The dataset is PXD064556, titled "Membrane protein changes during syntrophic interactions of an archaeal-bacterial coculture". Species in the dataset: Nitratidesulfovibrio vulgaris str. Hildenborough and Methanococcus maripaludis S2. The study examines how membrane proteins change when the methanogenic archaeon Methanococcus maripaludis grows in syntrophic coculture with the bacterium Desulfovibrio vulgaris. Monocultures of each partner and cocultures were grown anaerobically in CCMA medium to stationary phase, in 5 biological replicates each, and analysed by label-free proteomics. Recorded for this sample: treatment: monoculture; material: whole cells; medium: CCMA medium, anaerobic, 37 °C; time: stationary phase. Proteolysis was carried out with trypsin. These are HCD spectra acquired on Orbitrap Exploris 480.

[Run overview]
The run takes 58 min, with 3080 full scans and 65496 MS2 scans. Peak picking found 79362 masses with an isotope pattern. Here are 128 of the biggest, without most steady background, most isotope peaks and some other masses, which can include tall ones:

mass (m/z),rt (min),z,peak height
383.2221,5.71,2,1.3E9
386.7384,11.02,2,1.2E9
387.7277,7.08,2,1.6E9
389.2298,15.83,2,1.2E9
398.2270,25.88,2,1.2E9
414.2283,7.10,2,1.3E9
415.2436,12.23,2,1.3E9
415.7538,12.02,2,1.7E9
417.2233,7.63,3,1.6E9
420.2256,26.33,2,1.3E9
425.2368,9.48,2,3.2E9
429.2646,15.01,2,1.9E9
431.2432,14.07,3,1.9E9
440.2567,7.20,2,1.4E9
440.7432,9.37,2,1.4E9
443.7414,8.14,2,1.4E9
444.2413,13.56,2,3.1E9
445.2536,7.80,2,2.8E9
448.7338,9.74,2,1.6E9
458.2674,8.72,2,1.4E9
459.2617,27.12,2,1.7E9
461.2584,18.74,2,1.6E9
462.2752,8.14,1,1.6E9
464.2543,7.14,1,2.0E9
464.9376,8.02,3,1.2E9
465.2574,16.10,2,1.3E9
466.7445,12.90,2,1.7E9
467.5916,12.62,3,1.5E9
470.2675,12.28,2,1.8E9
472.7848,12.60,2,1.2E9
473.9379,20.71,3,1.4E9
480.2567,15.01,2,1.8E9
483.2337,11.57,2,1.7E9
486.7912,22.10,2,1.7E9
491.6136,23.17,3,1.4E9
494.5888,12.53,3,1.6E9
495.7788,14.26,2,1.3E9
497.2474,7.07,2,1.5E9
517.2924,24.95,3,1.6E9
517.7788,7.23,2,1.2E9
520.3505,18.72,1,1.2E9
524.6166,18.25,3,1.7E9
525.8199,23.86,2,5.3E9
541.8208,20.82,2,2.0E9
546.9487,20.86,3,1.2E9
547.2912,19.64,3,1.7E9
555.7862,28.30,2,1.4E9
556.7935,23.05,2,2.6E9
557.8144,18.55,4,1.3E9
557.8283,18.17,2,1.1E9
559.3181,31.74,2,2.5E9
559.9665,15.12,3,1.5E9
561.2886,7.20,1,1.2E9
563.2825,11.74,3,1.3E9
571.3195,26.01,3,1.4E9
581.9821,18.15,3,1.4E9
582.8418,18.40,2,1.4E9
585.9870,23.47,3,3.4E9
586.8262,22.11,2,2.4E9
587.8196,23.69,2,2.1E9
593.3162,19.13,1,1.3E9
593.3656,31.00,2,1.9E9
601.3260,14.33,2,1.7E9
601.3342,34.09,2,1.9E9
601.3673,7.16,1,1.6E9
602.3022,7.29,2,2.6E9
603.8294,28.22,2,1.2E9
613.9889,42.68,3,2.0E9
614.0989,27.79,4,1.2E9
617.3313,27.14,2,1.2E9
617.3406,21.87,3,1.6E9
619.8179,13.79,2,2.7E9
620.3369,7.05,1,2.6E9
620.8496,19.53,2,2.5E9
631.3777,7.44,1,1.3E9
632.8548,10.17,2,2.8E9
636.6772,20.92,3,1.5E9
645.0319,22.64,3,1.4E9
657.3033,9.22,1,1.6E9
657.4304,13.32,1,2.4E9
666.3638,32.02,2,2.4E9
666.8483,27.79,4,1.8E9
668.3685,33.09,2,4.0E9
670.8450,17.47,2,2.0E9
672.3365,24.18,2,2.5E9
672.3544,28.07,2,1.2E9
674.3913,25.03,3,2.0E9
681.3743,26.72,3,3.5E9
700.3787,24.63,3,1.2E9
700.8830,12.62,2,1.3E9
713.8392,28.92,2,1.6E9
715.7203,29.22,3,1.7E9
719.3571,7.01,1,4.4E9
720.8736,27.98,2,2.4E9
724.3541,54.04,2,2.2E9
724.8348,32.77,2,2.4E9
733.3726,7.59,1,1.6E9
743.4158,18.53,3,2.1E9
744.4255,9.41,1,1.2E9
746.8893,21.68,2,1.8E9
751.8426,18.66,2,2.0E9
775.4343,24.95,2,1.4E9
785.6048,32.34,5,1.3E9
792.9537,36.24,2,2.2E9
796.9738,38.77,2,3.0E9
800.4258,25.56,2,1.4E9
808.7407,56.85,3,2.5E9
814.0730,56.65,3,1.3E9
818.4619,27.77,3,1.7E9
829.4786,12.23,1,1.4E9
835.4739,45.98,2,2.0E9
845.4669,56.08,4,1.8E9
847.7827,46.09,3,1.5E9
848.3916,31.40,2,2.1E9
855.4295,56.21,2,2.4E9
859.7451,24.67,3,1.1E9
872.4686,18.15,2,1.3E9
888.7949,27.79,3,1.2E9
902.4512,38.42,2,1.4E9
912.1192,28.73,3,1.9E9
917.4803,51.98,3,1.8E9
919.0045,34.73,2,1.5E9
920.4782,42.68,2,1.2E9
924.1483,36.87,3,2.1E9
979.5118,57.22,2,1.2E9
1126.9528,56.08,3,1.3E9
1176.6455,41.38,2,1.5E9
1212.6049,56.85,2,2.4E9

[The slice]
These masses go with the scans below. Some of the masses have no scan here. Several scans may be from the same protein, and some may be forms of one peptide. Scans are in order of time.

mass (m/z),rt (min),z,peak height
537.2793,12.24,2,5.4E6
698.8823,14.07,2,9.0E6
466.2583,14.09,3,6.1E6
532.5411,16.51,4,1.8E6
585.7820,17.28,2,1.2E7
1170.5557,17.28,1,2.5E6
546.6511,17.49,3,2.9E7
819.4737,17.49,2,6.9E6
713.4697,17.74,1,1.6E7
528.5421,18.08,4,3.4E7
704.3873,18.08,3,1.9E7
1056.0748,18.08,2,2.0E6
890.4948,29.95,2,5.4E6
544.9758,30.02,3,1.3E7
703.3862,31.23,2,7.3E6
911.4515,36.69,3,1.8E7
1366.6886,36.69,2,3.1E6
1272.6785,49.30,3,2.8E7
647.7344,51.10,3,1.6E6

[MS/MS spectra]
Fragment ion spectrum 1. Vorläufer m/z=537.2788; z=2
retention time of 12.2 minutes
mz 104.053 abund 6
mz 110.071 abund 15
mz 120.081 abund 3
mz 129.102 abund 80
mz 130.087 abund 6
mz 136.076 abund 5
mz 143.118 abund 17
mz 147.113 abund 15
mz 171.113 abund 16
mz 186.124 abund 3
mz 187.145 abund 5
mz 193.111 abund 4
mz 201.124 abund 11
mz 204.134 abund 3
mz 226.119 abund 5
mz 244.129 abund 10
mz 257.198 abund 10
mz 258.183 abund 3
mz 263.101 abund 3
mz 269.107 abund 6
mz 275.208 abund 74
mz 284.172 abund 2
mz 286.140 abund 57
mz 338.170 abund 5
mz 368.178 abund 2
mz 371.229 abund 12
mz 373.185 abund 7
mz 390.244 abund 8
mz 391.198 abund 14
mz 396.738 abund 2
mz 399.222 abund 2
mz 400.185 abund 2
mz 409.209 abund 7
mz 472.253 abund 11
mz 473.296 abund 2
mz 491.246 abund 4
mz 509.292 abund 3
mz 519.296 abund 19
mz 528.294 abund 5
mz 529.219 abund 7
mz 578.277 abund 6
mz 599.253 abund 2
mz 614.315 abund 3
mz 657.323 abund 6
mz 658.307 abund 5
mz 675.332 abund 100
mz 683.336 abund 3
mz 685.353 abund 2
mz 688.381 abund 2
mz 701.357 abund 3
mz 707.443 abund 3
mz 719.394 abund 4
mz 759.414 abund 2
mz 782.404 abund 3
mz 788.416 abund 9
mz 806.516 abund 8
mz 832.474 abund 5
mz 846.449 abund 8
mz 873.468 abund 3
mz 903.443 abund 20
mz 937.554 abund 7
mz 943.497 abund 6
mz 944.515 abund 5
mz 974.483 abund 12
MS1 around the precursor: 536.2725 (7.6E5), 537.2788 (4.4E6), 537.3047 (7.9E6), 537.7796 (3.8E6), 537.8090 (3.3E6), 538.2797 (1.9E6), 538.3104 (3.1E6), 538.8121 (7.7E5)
Annotated peaks:
675.33 → y(6)
129.10 → y(1)-H2O
286.14 → b(3)
903.44 → y(8)
143.12 → a(2)
171.11 → b(2)
147.11 → y(1)
371.23 → a(4)
974.48 → y(9)
788.42 → y(7)
130.09 → y(1)-NH3
578.28 → y(5)
657.32 → y(6)-H2O
658.31 → y(6)-NH3
338.17 → y(6)^2
491.25 → y(4)
400.19 → internal PSTN
399.22 → b(4)
Best candidate: VADIPSTNEK (99%)
Protein: Orotidine 5'-phosphate decarboxylase (pyrF, Q6LZM2)

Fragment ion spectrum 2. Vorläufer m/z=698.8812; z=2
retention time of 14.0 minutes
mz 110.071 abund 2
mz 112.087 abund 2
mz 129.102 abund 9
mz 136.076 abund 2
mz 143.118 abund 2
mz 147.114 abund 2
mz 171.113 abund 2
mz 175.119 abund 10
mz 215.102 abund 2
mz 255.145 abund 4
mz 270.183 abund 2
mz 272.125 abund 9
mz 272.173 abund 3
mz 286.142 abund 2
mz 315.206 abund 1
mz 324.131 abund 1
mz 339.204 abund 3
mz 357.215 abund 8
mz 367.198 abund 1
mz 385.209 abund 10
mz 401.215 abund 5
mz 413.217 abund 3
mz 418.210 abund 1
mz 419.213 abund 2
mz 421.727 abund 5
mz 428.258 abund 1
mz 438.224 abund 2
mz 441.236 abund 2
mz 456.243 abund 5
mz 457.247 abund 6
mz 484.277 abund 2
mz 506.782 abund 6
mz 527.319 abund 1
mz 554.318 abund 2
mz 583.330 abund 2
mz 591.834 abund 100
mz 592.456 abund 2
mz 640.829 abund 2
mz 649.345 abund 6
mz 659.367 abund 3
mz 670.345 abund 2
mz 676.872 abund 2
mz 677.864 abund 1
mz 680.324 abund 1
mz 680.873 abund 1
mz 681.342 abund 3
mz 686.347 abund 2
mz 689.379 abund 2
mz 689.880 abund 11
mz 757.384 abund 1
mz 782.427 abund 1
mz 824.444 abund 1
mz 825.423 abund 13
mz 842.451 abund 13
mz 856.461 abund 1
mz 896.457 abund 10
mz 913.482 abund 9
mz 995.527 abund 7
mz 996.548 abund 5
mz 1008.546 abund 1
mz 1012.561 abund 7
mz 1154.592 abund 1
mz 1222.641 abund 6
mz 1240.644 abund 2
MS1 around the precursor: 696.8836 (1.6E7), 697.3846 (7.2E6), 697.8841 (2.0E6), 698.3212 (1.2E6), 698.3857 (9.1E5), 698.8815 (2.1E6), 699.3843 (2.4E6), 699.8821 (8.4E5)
Annotated peaks:
591.83 → y(11)^2
842.45 → y(7)
825.42 → y(7)-NH3
689.88 → parent-H2O^2
896.46 → y(8)-NH3
385.21 → b(4)
175.12 → y(1)
272.13 → b(3)
913.48 → y(8)
357.22 → a(4)
1012.56 → y(9)
995.53 → y(9)-NH3
506.78 → y(9)^2
457.25 → y(8)^2
1222.64 → b(12)
649.35 → y(12)^2
421.73 → y(7)^2
401.22 → y(3)
996.55 → b(10)
413.22 → y(7)-NH3^2
270.18 → internal GIV
286.14 → internal DGI
484.28 → b(5)
171.11 → internal GI
143.12 → internal GI-CO
215.10 → b(2)
554.32 → y(10)-H2O^2
640.83 → y(12)-NH3^2
112.09 → imm(R-NH3)
824.44 → y(7)-H2O
367.20 → b(4)-H2O
Best candidate: VDGIVAPSTRPER (99%)
Protein: Orotidine 5'-phosphate decarboxylase (pyrF, Q6LZM2)

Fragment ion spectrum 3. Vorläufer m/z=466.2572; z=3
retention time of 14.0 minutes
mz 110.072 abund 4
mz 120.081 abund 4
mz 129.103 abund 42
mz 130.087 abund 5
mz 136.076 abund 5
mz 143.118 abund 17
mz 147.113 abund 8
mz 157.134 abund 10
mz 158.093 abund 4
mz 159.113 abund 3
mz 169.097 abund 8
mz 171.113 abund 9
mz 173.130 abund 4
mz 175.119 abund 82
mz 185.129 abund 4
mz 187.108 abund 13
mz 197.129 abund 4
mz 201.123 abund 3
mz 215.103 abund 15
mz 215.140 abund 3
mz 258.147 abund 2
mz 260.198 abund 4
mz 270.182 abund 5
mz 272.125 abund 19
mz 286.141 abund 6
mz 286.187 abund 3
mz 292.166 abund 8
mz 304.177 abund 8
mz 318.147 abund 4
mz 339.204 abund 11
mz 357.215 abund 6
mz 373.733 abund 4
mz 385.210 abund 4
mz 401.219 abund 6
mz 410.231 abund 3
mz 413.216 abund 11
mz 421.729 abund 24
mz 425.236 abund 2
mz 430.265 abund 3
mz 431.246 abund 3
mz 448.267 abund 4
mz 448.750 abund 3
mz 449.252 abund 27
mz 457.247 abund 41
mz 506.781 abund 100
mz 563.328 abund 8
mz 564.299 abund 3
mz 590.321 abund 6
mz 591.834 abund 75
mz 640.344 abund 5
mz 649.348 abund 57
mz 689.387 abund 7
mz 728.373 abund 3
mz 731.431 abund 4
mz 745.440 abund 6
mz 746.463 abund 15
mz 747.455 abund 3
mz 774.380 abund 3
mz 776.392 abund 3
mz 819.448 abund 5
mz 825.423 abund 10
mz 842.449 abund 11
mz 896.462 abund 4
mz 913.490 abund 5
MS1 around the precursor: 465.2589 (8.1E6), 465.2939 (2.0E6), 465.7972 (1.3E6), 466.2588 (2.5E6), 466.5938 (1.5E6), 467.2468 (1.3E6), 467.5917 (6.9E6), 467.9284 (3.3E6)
Same neutral mass as scan 2, at another charge and at about the same time. The peaks in common include that scan's y(3), y(7), y(7)^2, y(8), y(8)^2, y(9)^2, y(11)^2 and y(12)^2.
Annotated peaks:
506.78 → y(9)^2
175.12 → y(1)
591.83 → y(11)^2
649.35 → y(12)^2
457.25 → y(8)^2
421.73 → y(7)^2
272.13 → b(3)
143.12 → internal GI-CO
215.10 → b(2)
187.11 → a(2)
413.22 → y(7)-NH3^2
842.45 → y(7)
825.42 → y(7)-NH3
171.11 → internal GI
563.33 → y(10)^2
169.10 → internal AP
286.14 → internal DGI
357.22 → a(4)
401.22 → y(3)
913.49 → y(8)
270.18 → internal GIV
896.46 → y(8)-NH3
158.09 → y(1)-NH3
385.21 → b(4)
728.37 → y(6)-NH3
Best candidate: VDGIVAPSTRPER (99%)
Protein: Orotidine 5'-phosphate decarboxylase (pyrF, Q6LZM2)

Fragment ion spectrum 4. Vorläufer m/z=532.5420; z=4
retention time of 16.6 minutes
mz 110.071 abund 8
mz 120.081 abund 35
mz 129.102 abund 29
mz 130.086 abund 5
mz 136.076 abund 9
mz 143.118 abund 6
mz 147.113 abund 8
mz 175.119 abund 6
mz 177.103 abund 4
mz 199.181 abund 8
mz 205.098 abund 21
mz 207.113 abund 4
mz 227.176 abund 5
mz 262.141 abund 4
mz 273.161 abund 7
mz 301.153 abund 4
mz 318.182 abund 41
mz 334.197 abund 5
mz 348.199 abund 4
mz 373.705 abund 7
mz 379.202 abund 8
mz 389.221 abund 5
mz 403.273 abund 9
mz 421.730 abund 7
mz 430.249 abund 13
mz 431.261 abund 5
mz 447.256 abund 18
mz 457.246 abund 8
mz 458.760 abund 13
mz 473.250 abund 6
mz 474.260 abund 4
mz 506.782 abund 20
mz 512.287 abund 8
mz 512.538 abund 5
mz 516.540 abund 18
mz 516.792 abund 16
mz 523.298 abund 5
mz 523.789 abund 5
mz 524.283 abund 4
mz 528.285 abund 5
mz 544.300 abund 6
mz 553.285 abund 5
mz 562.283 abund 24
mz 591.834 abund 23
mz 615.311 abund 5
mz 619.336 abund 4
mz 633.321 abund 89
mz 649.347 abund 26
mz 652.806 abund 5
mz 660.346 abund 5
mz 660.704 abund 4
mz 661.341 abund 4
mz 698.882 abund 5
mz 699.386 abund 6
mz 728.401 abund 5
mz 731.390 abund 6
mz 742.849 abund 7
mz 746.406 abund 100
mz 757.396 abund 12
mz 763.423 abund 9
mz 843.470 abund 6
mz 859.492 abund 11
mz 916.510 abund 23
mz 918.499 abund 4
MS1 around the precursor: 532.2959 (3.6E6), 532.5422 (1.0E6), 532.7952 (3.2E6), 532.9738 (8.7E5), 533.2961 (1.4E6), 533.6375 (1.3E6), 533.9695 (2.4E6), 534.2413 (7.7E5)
Compared with scan 3, this peptide measures about 730.39 Da heavier. The peaks in common include that scan's y(1), y(7)^2, y(8)^2, y(9)^2, y(11)^2 and y(12)^2.
Annotated peaks:
649.35 → y(12)^2
591.83 → y(11)^2
506.78 → y(9)^2
516.54 → parent-CH4SO^4
516.79 → parent-CH4SO^4 M+1
457.25 → y(8)^2
421.73 → y(7)^2
175.12 → y(1)
699.39 → y(13)^2 M+1
731.39 → b(6)
473.25 → b(8)^2
528.29 → parent-NH3^4
698.88 → y(13)^2
524.28 → b(15)^3
660.70 → y(18)^3
Best candidate: M[Oxidation]ADRLKVDGIVAPSTRPER (90%)
Protein: Orotidine 5'-phosphate decarboxylase (pyrF, Q6LZM2)

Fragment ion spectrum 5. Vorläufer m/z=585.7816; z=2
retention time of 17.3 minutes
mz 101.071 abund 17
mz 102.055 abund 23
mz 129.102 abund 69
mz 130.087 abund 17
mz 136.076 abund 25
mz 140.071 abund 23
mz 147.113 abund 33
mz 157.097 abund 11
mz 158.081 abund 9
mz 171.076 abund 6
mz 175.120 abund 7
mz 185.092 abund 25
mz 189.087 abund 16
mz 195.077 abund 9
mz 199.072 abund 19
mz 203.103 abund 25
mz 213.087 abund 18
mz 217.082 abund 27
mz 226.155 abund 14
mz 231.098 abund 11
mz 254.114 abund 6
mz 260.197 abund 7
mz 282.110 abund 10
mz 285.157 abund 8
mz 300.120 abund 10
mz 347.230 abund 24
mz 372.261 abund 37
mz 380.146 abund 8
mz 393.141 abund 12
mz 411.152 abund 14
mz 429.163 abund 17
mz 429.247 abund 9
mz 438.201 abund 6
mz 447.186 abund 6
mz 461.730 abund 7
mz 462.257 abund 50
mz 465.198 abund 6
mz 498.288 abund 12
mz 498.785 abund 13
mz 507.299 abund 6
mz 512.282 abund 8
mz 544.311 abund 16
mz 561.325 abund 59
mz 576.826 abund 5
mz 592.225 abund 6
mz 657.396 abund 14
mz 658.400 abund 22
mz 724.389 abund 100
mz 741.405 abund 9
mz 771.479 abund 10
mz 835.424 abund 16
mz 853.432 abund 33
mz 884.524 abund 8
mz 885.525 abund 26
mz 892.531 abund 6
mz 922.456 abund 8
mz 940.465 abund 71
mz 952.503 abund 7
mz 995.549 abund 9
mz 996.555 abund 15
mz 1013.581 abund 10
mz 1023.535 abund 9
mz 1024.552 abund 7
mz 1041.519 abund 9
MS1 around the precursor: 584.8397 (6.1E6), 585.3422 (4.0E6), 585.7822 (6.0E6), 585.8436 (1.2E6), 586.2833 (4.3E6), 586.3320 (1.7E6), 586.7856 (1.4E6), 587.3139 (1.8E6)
Annotated peaks:
724.39 → y(6)
940.47 → y(8)
129.10 → y(1)-H2O
561.33 → y(5)
462.26 → y(4)
147.11 → y(1)
853.43 → y(7)
217.08 → internal SE
136.08 → imm(Y)
203.10 → a(2)
347.23 → y(3)
102.06 → a(1)
199.07 → internal SE-H2O
213.09 → b(2)-H2O
429.16 → b(4)-H2O
130.09 → y(1)-NH3
835.42 → y(7)-H2O
189.09 → internal TS
231.10 → b(2)
300.12 → b(3)-H2O
1041.52 → y(9)
380.15 → internal SEY
922.46 → y(8)-H2O
461.73 → y(8)-H2O^2
260.20 → y(2)
465.20 → internal YVDS
171.08 → internal TS-H2O
592.23 → b(5)-H2O
Best candidate: ETSEYVDSIK (99%)
Protein: Orotidine 5'-phosphate decarboxylase (pyrF, Q6LZM2)
Likely co-fragmented peptide: GVQNLLGDPKK, 2+, precursor 584.84. Ions: b(2) 157.10, b(3) 285.16, y(3) 372.26, b(5) 512.28, y(5) 544.31, y(6) 657.40, y(8) 884.52

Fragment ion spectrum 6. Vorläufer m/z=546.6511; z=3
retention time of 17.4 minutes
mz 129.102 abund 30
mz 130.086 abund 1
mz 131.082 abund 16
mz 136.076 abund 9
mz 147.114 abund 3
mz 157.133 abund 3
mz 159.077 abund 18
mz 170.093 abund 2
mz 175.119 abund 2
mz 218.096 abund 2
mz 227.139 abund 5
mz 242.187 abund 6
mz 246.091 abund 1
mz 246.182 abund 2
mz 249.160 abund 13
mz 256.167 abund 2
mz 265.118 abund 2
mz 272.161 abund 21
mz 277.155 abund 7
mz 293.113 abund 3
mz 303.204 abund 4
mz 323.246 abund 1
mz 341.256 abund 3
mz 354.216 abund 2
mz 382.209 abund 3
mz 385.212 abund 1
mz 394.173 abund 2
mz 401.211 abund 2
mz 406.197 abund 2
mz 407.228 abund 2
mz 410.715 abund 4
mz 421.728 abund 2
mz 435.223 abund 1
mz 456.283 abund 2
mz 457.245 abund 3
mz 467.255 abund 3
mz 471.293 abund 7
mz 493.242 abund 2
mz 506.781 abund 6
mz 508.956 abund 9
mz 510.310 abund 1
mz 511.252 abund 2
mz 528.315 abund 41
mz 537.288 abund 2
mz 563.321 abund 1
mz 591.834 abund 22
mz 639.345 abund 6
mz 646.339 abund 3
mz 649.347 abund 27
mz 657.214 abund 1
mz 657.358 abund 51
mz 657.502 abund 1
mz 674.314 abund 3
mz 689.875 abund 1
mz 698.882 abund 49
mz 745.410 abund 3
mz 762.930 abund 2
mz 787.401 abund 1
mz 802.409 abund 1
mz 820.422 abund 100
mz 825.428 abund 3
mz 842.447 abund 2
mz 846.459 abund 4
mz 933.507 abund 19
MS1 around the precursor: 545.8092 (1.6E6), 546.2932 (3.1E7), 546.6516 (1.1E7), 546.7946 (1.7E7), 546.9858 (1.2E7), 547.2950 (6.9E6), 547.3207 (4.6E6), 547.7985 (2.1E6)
Against scan 3, this peptide measures about 241.18 Da heavier. Shared peaks include that scan's y(3), y(7), y(7)^2, y(8)^2, y(9)^2, y(10)^2, y(11)^2 and y(12)^2. Moved by the same mass: scan 3's b(2) to 456.28 (b(4) here).
Annotated peaks:
698.88 → y(13)^2
649.35 → y(12)^2
591.83 → y(11)^2
508.96 → y(14)^3
506.78 → y(9)^2
242.19 → b(2)
341.26 → b(3)
457.25 → y(8)^2
825.43 → y(7)-NH3
762.93 → y(14)^2
175.12 → y(1)
842.45 → y(7)
421.73 → y(7)^2
401.21 → y(3)
456.28 → b(4)
563.32 → y(10)^2
689.88 → y(13)-H2O^2
323.25 → b(3)-H2O
Best candidate: LKVDGIVAPSTRPER (99%)
Protein: Orotidine 5'-phosphate decarboxylase (pyrF, Q6LZM2)
Likely co-fragmented peptide: SAIYEGPAGVK, 2+, precursor 546.30. Ions: y(1) 147.11, b(2) 159.08, y(2) 246.18, b(3) 272.16, y(3) 303.20, b(4) 435.22, y(5) 471.29, y(6) 528.32, y(7) 657.36, y(8) 820.42, y(9) 933.51

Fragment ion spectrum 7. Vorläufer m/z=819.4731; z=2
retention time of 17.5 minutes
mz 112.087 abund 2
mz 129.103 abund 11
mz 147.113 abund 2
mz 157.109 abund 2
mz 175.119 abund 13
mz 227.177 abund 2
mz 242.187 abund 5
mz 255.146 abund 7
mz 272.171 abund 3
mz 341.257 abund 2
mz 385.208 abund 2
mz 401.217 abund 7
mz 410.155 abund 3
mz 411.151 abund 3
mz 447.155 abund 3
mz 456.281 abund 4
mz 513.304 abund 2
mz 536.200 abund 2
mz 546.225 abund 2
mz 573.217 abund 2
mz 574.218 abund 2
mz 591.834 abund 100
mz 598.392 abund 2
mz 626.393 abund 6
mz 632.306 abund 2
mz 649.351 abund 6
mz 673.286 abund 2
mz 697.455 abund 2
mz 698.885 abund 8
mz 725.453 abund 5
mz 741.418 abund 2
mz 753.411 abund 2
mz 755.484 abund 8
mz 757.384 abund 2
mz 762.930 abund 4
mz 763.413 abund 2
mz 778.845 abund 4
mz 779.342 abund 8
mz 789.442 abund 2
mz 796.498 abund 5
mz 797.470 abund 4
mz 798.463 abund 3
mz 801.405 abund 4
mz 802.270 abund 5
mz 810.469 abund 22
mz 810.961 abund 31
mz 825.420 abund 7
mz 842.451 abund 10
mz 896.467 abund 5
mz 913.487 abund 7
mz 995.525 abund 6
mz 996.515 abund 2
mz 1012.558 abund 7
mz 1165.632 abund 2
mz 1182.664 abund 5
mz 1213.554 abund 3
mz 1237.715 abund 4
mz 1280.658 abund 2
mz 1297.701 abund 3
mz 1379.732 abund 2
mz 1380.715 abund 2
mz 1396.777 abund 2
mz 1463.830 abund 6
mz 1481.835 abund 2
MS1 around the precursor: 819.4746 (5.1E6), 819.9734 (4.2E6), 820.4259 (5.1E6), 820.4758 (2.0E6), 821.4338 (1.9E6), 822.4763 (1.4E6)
The same neutral mass as scan 6, at another charge and at about the same time. Recurring here: scan 6's b(4), y(1), y(3), y(7), y(11)^2, y(12)^2, y(13)^2 and y(14)^2.
Annotated peaks:
591.83 → y(11)^2
810.96 → parent-NH3^2
810.47 → parent-H2O^2
175.12 → y(1)
842.45 → y(7)
698.89 → y(13)^2
1012.56 → y(9)
913.49 → y(8)
401.22 → y(3)
825.42 → y(7)-NH3
626.39 → b(6)
995.53 → y(9)-NH3
1463.83 → b(14)
649.35 → y(12)^2
725.45 → b(7)
242.19 → b(2)
896.47 → y(8)-NH3
796.50 → b(8)
1182.66 → y(11)
456.28 → b(4)
762.93 → y(14)^2
1237.72 → b(12)
1297.70 → y(12)
1280.66 → y(12)-NH3
513.30 → b(5)
341.26 → b(3)
385.21 → internal VDGI
1379.73 → y(13)-NH3
1165.63 → y(11)-NH3
157.11 → y(1)-H2O
1396.78 → y(13)
112.09 → imm(R-NH3)
598.39 → a(6)
Best candidate: LKVDGIVAPSTRPER (99%)
Protein: Orotidine 5'-phosphate decarboxylase (pyrF, Q6LZM2)

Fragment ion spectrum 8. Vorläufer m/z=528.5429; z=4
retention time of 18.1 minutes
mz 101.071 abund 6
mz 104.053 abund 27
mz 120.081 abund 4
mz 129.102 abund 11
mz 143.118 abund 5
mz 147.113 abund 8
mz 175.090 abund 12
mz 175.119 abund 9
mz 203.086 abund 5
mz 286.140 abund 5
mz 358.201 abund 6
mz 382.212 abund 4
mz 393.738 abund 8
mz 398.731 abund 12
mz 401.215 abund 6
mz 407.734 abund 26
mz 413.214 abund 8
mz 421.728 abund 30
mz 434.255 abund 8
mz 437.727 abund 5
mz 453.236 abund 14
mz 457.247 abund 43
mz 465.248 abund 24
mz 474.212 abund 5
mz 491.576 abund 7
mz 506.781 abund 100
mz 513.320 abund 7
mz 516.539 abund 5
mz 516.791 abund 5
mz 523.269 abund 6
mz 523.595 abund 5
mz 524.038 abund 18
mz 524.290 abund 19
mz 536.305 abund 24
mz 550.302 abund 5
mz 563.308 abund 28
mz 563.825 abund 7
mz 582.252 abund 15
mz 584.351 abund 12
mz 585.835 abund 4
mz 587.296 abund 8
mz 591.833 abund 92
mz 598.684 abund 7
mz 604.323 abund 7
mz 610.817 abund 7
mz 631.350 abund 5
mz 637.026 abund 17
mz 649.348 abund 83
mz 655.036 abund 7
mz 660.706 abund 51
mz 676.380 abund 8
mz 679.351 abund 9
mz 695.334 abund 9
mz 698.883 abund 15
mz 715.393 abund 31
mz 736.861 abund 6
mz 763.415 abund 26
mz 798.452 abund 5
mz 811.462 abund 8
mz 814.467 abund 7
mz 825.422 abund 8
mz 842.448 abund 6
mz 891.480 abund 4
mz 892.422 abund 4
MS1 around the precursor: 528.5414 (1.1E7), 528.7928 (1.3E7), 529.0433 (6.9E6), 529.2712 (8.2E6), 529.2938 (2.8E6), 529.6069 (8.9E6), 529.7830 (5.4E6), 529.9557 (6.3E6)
Relative to scan 4, the neutral mass is about 16.00 Da lighter. Shared peaks include scan 4's y(1), y(7)^2, y(8)^2, y(9)^2, y(11)^2, y(12)^2, y(13)^2 and y(18)^3. Shifted by that mass, divided by the ion's charge: scan 4's b(6) to 715.39, b(8)^2 to 465.25.
Annotated peaks:
506.78 → y(9)^2
591.83 → y(11)^2
649.35 → y(12)^2
660.71 → y(18)^3
457.25 → y(8)^2
715.39 → b(6)
421.73 → y(7)^2
104.05 → imm(M)
407.73 → b(7)^2
465.25 → b(8)^2
524.29 → parent-NH3^4
524.04 → parent-H2O^4
637.03 → y(17)^3
698.88 → y(13)^2
175.09 → a(2)
398.73 → b(7)-H2O^2
175.12 → y(1)
825.42 → y(7)-NH3
587.30 → b(5)
413.21 → y(7)-NH3^2
598.68 → y(16)^3
814.47 → b(7)
842.45 → y(7)
358.20 → b(6)^2
401.22 → y(3)
474.21 → b(4)
550.30 → b(10)^2
203.09 → b(2)
286.14 → internal DGI
Best candidate: MADRLKVDGIVAPSTRPER (99%)
Protein: Orotidine 5'-phosphate decarboxylase (pyrF, Q6LZM2)
Likely co-fragmented peptide: LDHSEIQSLEMRK, 3+, precursor 529.27. Ions: y(1) 147.11, y(3) 434.26, b(5) 582.25, y(5) 676.38, b(6) 695.33, y(6) 763.42

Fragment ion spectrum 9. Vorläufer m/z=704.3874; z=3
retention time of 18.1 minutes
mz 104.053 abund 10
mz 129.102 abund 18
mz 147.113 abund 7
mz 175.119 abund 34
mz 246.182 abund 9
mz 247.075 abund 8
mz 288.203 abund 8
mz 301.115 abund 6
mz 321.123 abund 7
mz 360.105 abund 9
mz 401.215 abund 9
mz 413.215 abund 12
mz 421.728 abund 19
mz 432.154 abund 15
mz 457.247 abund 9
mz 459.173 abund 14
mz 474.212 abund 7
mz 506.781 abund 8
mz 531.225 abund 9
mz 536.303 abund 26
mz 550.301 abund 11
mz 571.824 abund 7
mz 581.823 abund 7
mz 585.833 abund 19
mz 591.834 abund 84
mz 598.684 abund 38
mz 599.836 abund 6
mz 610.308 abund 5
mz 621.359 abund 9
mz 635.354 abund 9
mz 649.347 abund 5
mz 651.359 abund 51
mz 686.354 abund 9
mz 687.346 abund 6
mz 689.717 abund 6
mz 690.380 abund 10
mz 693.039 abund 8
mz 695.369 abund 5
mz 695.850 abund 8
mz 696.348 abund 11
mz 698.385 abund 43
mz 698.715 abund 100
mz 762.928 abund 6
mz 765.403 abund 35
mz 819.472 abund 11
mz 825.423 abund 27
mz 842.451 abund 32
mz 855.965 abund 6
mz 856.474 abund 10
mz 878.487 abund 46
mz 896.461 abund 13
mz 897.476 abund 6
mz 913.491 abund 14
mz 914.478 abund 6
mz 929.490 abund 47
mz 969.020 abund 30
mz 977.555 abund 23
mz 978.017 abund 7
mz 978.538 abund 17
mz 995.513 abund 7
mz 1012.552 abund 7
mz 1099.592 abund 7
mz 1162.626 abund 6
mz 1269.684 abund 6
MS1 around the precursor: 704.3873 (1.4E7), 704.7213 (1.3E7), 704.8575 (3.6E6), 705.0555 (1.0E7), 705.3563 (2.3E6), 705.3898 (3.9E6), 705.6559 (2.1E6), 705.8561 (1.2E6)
The same neutral mass as scan 8, in a different charge state and at about the same time. Shared peaks include scan 8's y(3), y(7), y(7)^2, y(8)^2, y(9)^2, y(11)^2, y(12)^2 and y(16)^3.
Annotated peaks:
698.72 → parent-NH3^3
591.83 → y(11)^2
929.49 → b(8)
698.39 → parent-H2O^3
598.68 → y(16)^3
175.12 → y(1)
842.45 → y(7)
969.02 → b(18)^2
825.42 → y(7)-NH3
421.73 → y(7)^2
913.49 → y(8)
896.46 → y(8)-NH3
413.22 → y(7)-NH3^2
550.30 → b(10)^2
819.47 → y(15)^2
104.05 → imm(M)
457.25 → y(8)^2
401.22 → y(3)
635.35 → b(12)^2
506.78 → y(9)^2
1012.55 → y(9)
474.21 → b(4)
1099.59 → b(10)
599.84 → b(11)^2
855.97 → b(16)^2
762.93 → y(14)^2
649.35 → y(12)^2
Best candidate: MADRLKVDGIVAPSTRPER (99%)
Protein: Orotidine 5'-phosphate decarboxylase (pyrF, Q6LZM2)

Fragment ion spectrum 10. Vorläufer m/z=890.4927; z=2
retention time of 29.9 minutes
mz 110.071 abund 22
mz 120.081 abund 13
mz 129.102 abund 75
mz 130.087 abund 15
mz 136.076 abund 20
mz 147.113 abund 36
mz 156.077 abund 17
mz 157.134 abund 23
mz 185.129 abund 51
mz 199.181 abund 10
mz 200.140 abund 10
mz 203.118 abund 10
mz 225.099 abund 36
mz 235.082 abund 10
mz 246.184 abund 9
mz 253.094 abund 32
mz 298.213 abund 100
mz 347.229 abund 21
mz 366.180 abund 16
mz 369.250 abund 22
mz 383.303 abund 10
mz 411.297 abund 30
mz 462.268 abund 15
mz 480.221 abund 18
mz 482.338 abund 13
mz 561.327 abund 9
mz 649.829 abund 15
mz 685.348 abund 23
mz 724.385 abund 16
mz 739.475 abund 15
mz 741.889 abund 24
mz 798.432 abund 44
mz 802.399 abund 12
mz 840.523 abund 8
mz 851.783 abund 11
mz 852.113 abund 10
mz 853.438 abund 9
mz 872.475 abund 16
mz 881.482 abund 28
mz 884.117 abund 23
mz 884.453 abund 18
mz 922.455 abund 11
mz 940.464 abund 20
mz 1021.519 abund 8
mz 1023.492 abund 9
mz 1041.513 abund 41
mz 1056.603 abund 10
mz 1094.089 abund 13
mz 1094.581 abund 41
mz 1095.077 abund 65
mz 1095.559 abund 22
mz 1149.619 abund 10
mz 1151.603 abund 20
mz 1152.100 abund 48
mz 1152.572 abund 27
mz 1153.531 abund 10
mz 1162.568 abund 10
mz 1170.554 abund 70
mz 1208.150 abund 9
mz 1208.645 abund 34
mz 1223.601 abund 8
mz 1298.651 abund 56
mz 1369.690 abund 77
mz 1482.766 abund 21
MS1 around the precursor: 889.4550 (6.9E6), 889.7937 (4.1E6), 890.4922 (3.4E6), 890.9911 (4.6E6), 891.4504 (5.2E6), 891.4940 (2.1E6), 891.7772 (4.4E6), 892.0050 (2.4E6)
Compared with scan 5, the neutral mass is about 609.42 Da heavier. Recurring here: scan 5's y(1), y(3), y(5), y(6), y(7), y(8) and y(9). Moved by the same mass: scan 5's b(2) to 840.52 (b(8) here).
Annotated peaks:
298.21 → b(3)
1369.69 → y(12)
129.10 → y(1)-H2O
1170.55 → y(10)
1298.65 → y(11)
185.13 → b(2)
798.43 → y(14)^2
1041.51 → y(9)
147.11 → y(1)
411.30 → b(4)
881.48 → parent-H2O^2
741.89 → y(13)^2
685.35 → y(12)^2
157.13 → a(2)
1482.77 → y(13)
347.23 → y(3)
940.46 → y(8)
136.08 → imm(Y)
724.39 → y(6)
649.83 → y(11)^2
739.48 → b(7)
130.09 → y(1)-NH3
482.34 → b(5)
922.46 → y(8)-H2O
200.14 → internal AK
1153.53 → y(10)-NH3
383.30 → a(4)
1056.60 → b(10)
561.33 → y(5)
853.44 → y(7)
840.52 → b(8)
Best candidate: AILIAKETSEYVDSIK (99%)
Protein: Orotidine 5'-phosphate decarboxylase (pyrF, Q6LZM2)

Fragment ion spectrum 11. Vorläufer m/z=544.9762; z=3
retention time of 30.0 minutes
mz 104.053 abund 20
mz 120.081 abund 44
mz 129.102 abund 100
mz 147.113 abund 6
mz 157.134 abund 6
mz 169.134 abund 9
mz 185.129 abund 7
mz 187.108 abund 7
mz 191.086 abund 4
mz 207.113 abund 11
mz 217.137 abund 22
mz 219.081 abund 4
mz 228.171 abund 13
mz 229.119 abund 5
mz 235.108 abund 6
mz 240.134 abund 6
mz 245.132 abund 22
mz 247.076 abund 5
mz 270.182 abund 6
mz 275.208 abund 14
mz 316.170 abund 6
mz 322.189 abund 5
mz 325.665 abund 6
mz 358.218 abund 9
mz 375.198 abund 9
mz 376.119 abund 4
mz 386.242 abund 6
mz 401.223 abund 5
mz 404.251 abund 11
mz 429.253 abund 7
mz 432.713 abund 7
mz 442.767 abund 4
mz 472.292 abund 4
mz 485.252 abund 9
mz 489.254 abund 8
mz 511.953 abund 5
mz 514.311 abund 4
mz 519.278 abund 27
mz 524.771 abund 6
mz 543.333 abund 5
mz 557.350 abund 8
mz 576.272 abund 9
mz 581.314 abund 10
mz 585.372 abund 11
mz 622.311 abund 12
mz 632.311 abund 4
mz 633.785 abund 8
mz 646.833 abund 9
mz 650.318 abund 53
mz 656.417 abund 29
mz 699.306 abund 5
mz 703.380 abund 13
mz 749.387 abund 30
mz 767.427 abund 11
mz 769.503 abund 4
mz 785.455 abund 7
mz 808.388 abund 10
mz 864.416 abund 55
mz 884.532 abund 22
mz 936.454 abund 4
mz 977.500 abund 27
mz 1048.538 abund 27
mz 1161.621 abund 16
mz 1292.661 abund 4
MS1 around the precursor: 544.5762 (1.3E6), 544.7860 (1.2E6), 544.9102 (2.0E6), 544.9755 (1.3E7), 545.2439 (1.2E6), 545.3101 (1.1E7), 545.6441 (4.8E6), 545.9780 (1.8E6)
Annotated peaks:
129.10 → y(1)-H2O
864.42 → y(7)
650.32 → y(5)
749.39 → y(6)
656.42 → b(6)
519.28 → y(4)
977.50 → y(8)
1048.54 → y(9)
884.53 → b(8)
217.14 → internal LM-CO
245.13 → internal LM
104.05 → imm(M)
1161.62 → y(10)
275.21 → y(2)
228.17 → b(2)
703.38 → y(12)^2
404.25 → y(3)
767.43 → y(13)^2
581.31 → y(10)^2
375.20 → y(6)^2
358.22 → internal LML
646.83 → y(11)^2
489.25 → y(8)^2
429.25 → internal LMLA
185.13 → internal LA
432.71 → y(7)^2
316.17 → internal MLA
524.77 → y(9)^2
325.67 → y(5)^2
147.11 → y(1)
386.24 → y(3)-H2O
157.13 → internal LA-CO
229.12 → internal LD
511.95 → y(13)^3
247.08 → internal MD
472.29 → b(4)
442.77 → b(8)^2
1292.66 → y(11)
769.50 → b(7)
219.08 → internal MD-CO
376.12 → internal MDE
632.31 → y(5)-H2O
Best candidate: VKLMLALDVMDEKK (99%)
Protein: Orotidine 5'-phosphate decarboxylase (pyrF, Q6LZM2)
Likely co-fragmented peptide: FSMDSGAQWHYFR, 3+, precursor 544.57. Ions: b(2) 235.11, y(2) 322.19, y(3) 485.25, y(4) 622.31, y(5) 808.39, y(6) 936.45

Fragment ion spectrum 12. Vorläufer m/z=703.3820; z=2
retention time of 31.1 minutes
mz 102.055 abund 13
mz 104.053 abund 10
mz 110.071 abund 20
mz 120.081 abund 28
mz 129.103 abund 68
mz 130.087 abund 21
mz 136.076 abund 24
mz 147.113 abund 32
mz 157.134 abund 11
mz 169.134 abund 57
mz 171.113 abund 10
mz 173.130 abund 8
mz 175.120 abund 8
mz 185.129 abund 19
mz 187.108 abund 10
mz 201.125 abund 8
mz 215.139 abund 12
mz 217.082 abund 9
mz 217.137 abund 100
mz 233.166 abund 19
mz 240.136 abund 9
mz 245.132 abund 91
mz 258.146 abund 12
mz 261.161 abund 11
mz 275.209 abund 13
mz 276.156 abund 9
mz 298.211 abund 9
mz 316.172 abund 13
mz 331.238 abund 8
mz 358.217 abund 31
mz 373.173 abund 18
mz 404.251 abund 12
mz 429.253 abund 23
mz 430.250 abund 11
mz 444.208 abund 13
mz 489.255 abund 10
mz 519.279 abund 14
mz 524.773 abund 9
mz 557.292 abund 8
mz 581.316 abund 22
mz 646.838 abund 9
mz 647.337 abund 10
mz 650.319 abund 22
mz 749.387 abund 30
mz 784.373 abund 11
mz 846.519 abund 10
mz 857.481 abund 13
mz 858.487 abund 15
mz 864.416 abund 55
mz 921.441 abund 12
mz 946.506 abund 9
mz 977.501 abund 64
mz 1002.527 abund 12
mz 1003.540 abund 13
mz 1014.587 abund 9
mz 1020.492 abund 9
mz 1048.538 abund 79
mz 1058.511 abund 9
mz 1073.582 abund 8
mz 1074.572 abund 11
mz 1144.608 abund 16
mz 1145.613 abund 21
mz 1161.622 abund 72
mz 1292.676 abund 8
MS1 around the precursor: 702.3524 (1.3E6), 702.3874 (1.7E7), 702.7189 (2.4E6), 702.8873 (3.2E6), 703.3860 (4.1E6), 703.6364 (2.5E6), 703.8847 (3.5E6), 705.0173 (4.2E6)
Compared with scan 11, this peptide measures about 227.16 Da lighter. Shared peaks include that scan's y(7), y(8), y(8)^2, y(9), y(9)^2, y(10), y(10)^2 and y(11)^2. Moved by the same mass: scan 11's b(4) to 245.13 (b(2) here), b(6) to 429.25 (b(4) here).
Annotated peaks:
217.14 → a(2)
245.13 → b(2)
1048.54 → y(9)
1161.62 → y(10)
129.10 → y(1)-H2O
977.50 → y(8)
864.42 → y(7)
147.11 → y(1)
358.22 → b(3)
749.39 → y(6)
429.25 → b(4)
581.32 → y(10)^2
650.32 → y(5)
130.09 → y(1)-NH3
185.13 → internal LA
373.17 → internal DEK
519.28 → y(4)
275.21 → y(2)
102.06 → imm(E)
316.17 → internal MLA
258.15 → internal EK
404.25 → y(3)
157.13 → internal LA-CO
489.26 → y(8)^2
647.34 → y(11)^2 M+1
104.05 → imm(M)
646.84 → y(11)^2
298.21 → internal LAL
240.14 → internal EK-H2O
524.77 → y(9)^2
Best candidate: LMLALDVMDEKK (99%)
Protein: Orotidine 5'-phosphate decarboxylase (pyrF, Q6LZM2)

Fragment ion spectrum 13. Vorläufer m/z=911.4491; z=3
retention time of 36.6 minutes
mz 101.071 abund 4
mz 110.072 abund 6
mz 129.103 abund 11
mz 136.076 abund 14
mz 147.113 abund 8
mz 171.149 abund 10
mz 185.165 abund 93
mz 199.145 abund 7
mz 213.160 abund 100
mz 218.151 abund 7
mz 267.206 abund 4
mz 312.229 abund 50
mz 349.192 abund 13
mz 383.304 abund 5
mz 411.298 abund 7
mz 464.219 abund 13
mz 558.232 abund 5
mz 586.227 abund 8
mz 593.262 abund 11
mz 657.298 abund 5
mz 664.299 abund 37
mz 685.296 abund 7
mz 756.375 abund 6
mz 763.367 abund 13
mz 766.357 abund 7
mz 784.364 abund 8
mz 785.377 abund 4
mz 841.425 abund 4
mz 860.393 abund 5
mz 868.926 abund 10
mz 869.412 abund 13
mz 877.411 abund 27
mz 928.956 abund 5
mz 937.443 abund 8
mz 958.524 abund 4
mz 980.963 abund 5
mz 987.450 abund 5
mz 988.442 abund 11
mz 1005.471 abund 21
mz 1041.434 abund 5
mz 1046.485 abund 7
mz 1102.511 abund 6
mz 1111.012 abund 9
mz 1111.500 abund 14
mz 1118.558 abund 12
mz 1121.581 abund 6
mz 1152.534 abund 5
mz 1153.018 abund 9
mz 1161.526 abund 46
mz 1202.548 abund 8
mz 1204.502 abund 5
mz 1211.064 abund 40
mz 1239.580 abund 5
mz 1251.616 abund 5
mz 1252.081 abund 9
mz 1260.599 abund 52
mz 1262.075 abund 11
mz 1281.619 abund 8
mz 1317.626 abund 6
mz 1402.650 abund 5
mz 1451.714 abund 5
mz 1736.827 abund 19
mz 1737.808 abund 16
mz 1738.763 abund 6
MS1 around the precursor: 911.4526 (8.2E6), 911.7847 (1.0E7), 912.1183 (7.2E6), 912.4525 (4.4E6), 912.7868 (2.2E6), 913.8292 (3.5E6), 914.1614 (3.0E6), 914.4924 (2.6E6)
Annotated peaks:
213.16 → b(2)
185.17 → a(2)
1260.60 → y(23)^2
312.23 → b(3)
1161.53 → y(21)^2
1211.06 → y(22)^2
664.30 → y(6)
877.41 → y(8)
1005.47 → y(9)
1736.83 → y(16)
136.08 → imm(Y)
763.37 → y(7)
464.22 → y(4)
349.19 → y(3)
1118.56 → y(10)
129.10 → y(1)-H2O
988.44 → y(9)-NH3
593.26 → y(5)
171.15 → internal VV-CO
1153.02 → y(21)-NH3^2
1111.01 → y(20)^2
1252.08 → y(23)-NH3^2
937.44 → y(17)^2
1202.55 → y(22)-NH3^2
147.11 → y(1)
1281.62 → y(11)
1046.49 → y(19)^2
411.30 → b(4)
199.15 → internal VV
218.15 → y(2)
110.07 → imm(H)
980.96 → y(18)^2
860.39 → y(8)-NH3
383.30 → a(4)
1451.71 → b(14)
101.07 → imm(Q)
Best candidate: VIVVTEMSHPGATEYLQNVAEDMAK (99%)
Protein: Orotidine 5'-phosphate decarboxylase (pyrF, Q6LZM2)

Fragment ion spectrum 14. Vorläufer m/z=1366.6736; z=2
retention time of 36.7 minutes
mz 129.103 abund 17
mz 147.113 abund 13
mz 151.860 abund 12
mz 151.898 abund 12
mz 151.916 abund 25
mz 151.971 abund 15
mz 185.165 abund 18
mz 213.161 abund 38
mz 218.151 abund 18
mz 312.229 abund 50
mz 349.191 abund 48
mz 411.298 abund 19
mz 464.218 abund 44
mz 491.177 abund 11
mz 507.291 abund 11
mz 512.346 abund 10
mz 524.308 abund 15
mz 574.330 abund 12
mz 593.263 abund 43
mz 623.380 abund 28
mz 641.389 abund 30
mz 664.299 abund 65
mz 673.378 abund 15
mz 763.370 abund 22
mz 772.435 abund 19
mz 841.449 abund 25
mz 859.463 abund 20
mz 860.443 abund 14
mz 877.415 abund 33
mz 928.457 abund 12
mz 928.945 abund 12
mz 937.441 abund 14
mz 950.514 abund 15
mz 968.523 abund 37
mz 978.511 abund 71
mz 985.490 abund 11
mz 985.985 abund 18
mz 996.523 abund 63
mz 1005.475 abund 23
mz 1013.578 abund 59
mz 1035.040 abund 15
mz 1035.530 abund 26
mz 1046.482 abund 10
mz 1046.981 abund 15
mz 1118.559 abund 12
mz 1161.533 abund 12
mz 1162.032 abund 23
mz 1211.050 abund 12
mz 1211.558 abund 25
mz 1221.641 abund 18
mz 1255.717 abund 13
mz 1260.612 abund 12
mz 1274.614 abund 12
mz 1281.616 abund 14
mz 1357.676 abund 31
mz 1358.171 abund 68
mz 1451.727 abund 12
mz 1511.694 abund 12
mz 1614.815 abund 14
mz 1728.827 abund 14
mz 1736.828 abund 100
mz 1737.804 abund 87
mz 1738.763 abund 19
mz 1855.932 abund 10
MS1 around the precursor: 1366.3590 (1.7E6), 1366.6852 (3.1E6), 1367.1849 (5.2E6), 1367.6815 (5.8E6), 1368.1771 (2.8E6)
Same neutral mass as scan 13, at another charge and at about the same time. Shared peaks include that scan's y(9), y(10), y(11), y(16), y(17)^2, y(19)^2, y(21)^2 and y(22)^2.
Annotated peaks:
1736.83 → y(16)
978.51 → b(9)-H2O
1358.17 → parent-NH3^2
664.30 → y(6)
996.52 → b(9)
312.23 → b(3)
349.19 → y(3)
464.22 → y(4)
593.26 → y(5)
213.16 → b(2)
968.52 → a(9)
877.42 → y(8)
1357.68 → parent-H2O^2
641.39 → b(6)
623.38 → b(6)-H2O
1211.56 → y(22)^2 M+1
841.45 → b(8)-H2O
1005.48 → y(9)
1162.03 → y(21)^2 M+1
763.37 → y(7)
859.46 → b(8)
772.44 → b(7)
411.30 → b(4)
218.15 → y(2)
185.17 → a(2)
985.99 → b(18)^2 M+1
1221.64 → b(12)
129.10 → y(1)-H2O
1046.98 → y(19)^2 M+1
1281.62 → y(11)
937.44 → y(17)^2
147.11 → y(1)
1211.05 → y(22)^2
1511.69 → y(13)
1161.53 → y(21)^2
1118.56 → y(10)
1451.73 → b(14)
985.49 → b(18)^2
1855.93 → b(17)
1046.48 → y(19)^2
512.35 → b(5)
Best candidate: VIVVTEMSHPGATEYLQNVAEDMAK (99%)
Protein: Orotidine 5'-phosphate decarboxylase (pyrF, Q6LZM2)

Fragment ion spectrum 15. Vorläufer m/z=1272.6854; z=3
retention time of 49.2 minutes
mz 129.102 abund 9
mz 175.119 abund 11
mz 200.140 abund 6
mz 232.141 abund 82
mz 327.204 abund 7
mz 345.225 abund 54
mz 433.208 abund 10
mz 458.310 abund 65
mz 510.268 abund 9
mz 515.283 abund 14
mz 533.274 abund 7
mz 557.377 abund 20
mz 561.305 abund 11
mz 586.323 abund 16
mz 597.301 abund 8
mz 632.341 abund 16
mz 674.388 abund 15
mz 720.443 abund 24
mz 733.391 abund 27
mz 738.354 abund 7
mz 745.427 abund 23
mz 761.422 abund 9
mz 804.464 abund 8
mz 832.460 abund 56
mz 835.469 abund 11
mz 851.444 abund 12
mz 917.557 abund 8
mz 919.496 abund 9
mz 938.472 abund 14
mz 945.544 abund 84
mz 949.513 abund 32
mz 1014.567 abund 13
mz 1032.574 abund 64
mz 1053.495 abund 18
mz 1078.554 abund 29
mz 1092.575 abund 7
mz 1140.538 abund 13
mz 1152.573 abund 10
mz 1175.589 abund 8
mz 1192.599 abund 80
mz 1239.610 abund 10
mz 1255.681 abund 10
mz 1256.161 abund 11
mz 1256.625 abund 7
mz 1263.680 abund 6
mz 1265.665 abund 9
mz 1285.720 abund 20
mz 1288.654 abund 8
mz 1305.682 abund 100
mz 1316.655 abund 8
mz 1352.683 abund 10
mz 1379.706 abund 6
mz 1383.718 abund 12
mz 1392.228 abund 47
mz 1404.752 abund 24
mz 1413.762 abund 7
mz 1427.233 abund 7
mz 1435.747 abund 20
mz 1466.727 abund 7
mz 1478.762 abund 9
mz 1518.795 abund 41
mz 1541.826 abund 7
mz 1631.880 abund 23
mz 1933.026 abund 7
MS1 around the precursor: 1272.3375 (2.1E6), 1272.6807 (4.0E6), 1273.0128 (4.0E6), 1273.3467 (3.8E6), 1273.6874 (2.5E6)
Annotated peaks:
1305.68 → y(11)
945.54 → b(9)
232.14 → y(2)
1192.60 → y(10)
458.31 → y(4)
1032.57 → b(10)
832.46 → b(8)
345.23 → y(3)
1392.23 → y(27)^2
1518.80 → y(13)
949.51 → y(8)
1078.55 → y(9)
733.39 → b(7)
720.44 → y(6)
1404.75 → y(12)
1631.88 → y(14)
1435.75 → y(28)^2
1285.72 → b(13)
557.38 → y(5)
586.32 → b(6)
515.28 → b(5)
1014.57 → b(10)-H2O
1383.72 → y(27)-NH3^2
835.47 → y(7)
175.12 → y(1)
433.21 → internal DAFV
1255.68 → b(26)^2
510.27 → internal PGVGAQ
1288.65 → y(11)-NH3
804.46 → a(8)
1427.23 → y(28)-NH3^2
1092.58 → b(23)^2
1541.83 → b(16)
327.20 → internal VLN
200.14 → internal AK
Best candidate: SIAKDAFVISPGVGAQGGNLSDVLNVLNENDYVIIGR as its M+1 isotope (99%)
Protein: Orotidine 5'-phosphate decarboxylase (pyrF, Q6LZM2)

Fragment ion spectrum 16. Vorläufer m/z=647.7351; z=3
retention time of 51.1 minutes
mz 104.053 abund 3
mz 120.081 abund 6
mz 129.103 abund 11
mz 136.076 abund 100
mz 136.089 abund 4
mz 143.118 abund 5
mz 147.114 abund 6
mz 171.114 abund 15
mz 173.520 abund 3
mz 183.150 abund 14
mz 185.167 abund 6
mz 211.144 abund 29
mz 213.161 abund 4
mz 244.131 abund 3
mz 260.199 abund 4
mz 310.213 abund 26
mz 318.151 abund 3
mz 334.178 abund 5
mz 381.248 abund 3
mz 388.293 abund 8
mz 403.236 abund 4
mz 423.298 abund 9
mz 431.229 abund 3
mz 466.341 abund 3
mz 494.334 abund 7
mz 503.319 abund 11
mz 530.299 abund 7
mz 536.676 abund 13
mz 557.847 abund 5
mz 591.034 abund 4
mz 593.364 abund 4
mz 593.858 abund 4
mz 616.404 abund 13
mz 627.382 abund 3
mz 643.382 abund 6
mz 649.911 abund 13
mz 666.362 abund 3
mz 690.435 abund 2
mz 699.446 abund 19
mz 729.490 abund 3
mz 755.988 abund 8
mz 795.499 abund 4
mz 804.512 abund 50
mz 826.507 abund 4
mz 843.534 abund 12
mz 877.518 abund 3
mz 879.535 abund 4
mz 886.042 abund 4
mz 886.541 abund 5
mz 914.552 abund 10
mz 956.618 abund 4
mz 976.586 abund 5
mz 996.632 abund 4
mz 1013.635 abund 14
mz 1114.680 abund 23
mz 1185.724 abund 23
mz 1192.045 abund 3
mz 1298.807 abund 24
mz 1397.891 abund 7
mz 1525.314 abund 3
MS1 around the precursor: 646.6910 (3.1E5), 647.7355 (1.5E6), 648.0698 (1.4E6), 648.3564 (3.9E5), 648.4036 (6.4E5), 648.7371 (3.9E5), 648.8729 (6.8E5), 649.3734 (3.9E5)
Annotated peaks:
136.08 → imm(Y)
804.51 → y(15)^2
211.14 → internal PL
310.21 → internal PLV
1298.81 → y(12)
1185.72 → y(11)
1114.68 → y(10)
699.45 → y(13)^2
171.11 → b(2)
1013.64 → y(9)
183.15 → internal PL-CO
616.40 → y(5)
536.68 → y(15)^3
649.91 → y(12)^2
843.53 → y(7)
503.32 → y(4)
129.10 → y(1)-H2O
914.55 → y(17)^2
423.30 → internal PLVL
755.99 → y(14)^2
388.29 → y(3)
494.33 → internal PLVLA
1397.89 → y(13)
643.38 → b(6)
147.11 → y(1)
185.17 → internal LV-CO
886.54 → y(16)^2 M+1
143.12 → a(2)
334.18 → b(3)
557.85 → y(10)^2
260.20 → y(2)
213.16 → internal LV
886.04 → y(16)^2
956.62 → y(8)
593.36 → y(11)^2
795.50 → y(15)-H2O^2
826.51 → y(7)-NH3
591.03 → y(16)^3
403.24 → a(4)
729.49 → y(6)
431.23 → b(4)
244.13 → internal DK
690.44 → y(13)-H2O^2
Best candidate: IGYPLVLATGLNIIDKIK (99%)
Protein: Orotidine 5'-phosphate decarboxylase (pyrF, Q6LZM2)

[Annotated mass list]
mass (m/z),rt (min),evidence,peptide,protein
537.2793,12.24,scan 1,VADIPSTNEK,pyrF
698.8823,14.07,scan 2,VDGIVAPSTRPER,pyrF
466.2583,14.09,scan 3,VDGIVAPSTRPER,pyrF
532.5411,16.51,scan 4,M[Oxidation]ADRLKVDGIVAPSTRPER,pyrF
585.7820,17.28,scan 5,ETSEYVDSIK,pyrF
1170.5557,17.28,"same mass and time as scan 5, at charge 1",ETSEYVDSIK,pyrF
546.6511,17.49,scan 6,LKVDGIVAPSTRPER,pyrF
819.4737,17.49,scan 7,LKVDGIVAPSTRPER,pyrF
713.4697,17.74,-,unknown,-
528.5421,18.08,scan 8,MADRLKVDGIVAPSTRPER,pyrF
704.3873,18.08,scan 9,MADRLKVDGIVAPSTRPER,pyrF
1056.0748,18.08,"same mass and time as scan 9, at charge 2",MADRLKVDGIVAPSTRPER,pyrF
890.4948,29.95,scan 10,AILIAKETSEYVDSIK,pyrF
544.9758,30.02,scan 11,VKLMLALDVMDEKK,pyrF
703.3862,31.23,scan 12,LMLALDVMDEKK,pyrF
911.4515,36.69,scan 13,VIVVTEMSHPGATEYLQNVAEDMAK,pyrF
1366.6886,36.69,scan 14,VIVVTEMSHPGATEYLQNVAEDMAK,pyrF
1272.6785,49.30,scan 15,SIAKDAFVISPGVGAQGGNLSDVLNVLNENDYVIIGR as its M+1 isotope,pyrF
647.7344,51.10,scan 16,IGYPLVLATGLNIIDKIK,pyrF

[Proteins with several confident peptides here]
- Scans 1, 2, 3, 4, 5, 6, 7, 8, 9, 10, 11, 12, 13, 14, 15 and 16: 11 peptides of Orotidine 5'-phosphate decarboxylase (pyrF, Q6LZM2). These scans cover residues 7-54, 67-76, 113-156 and 162-198 of its 217 residues.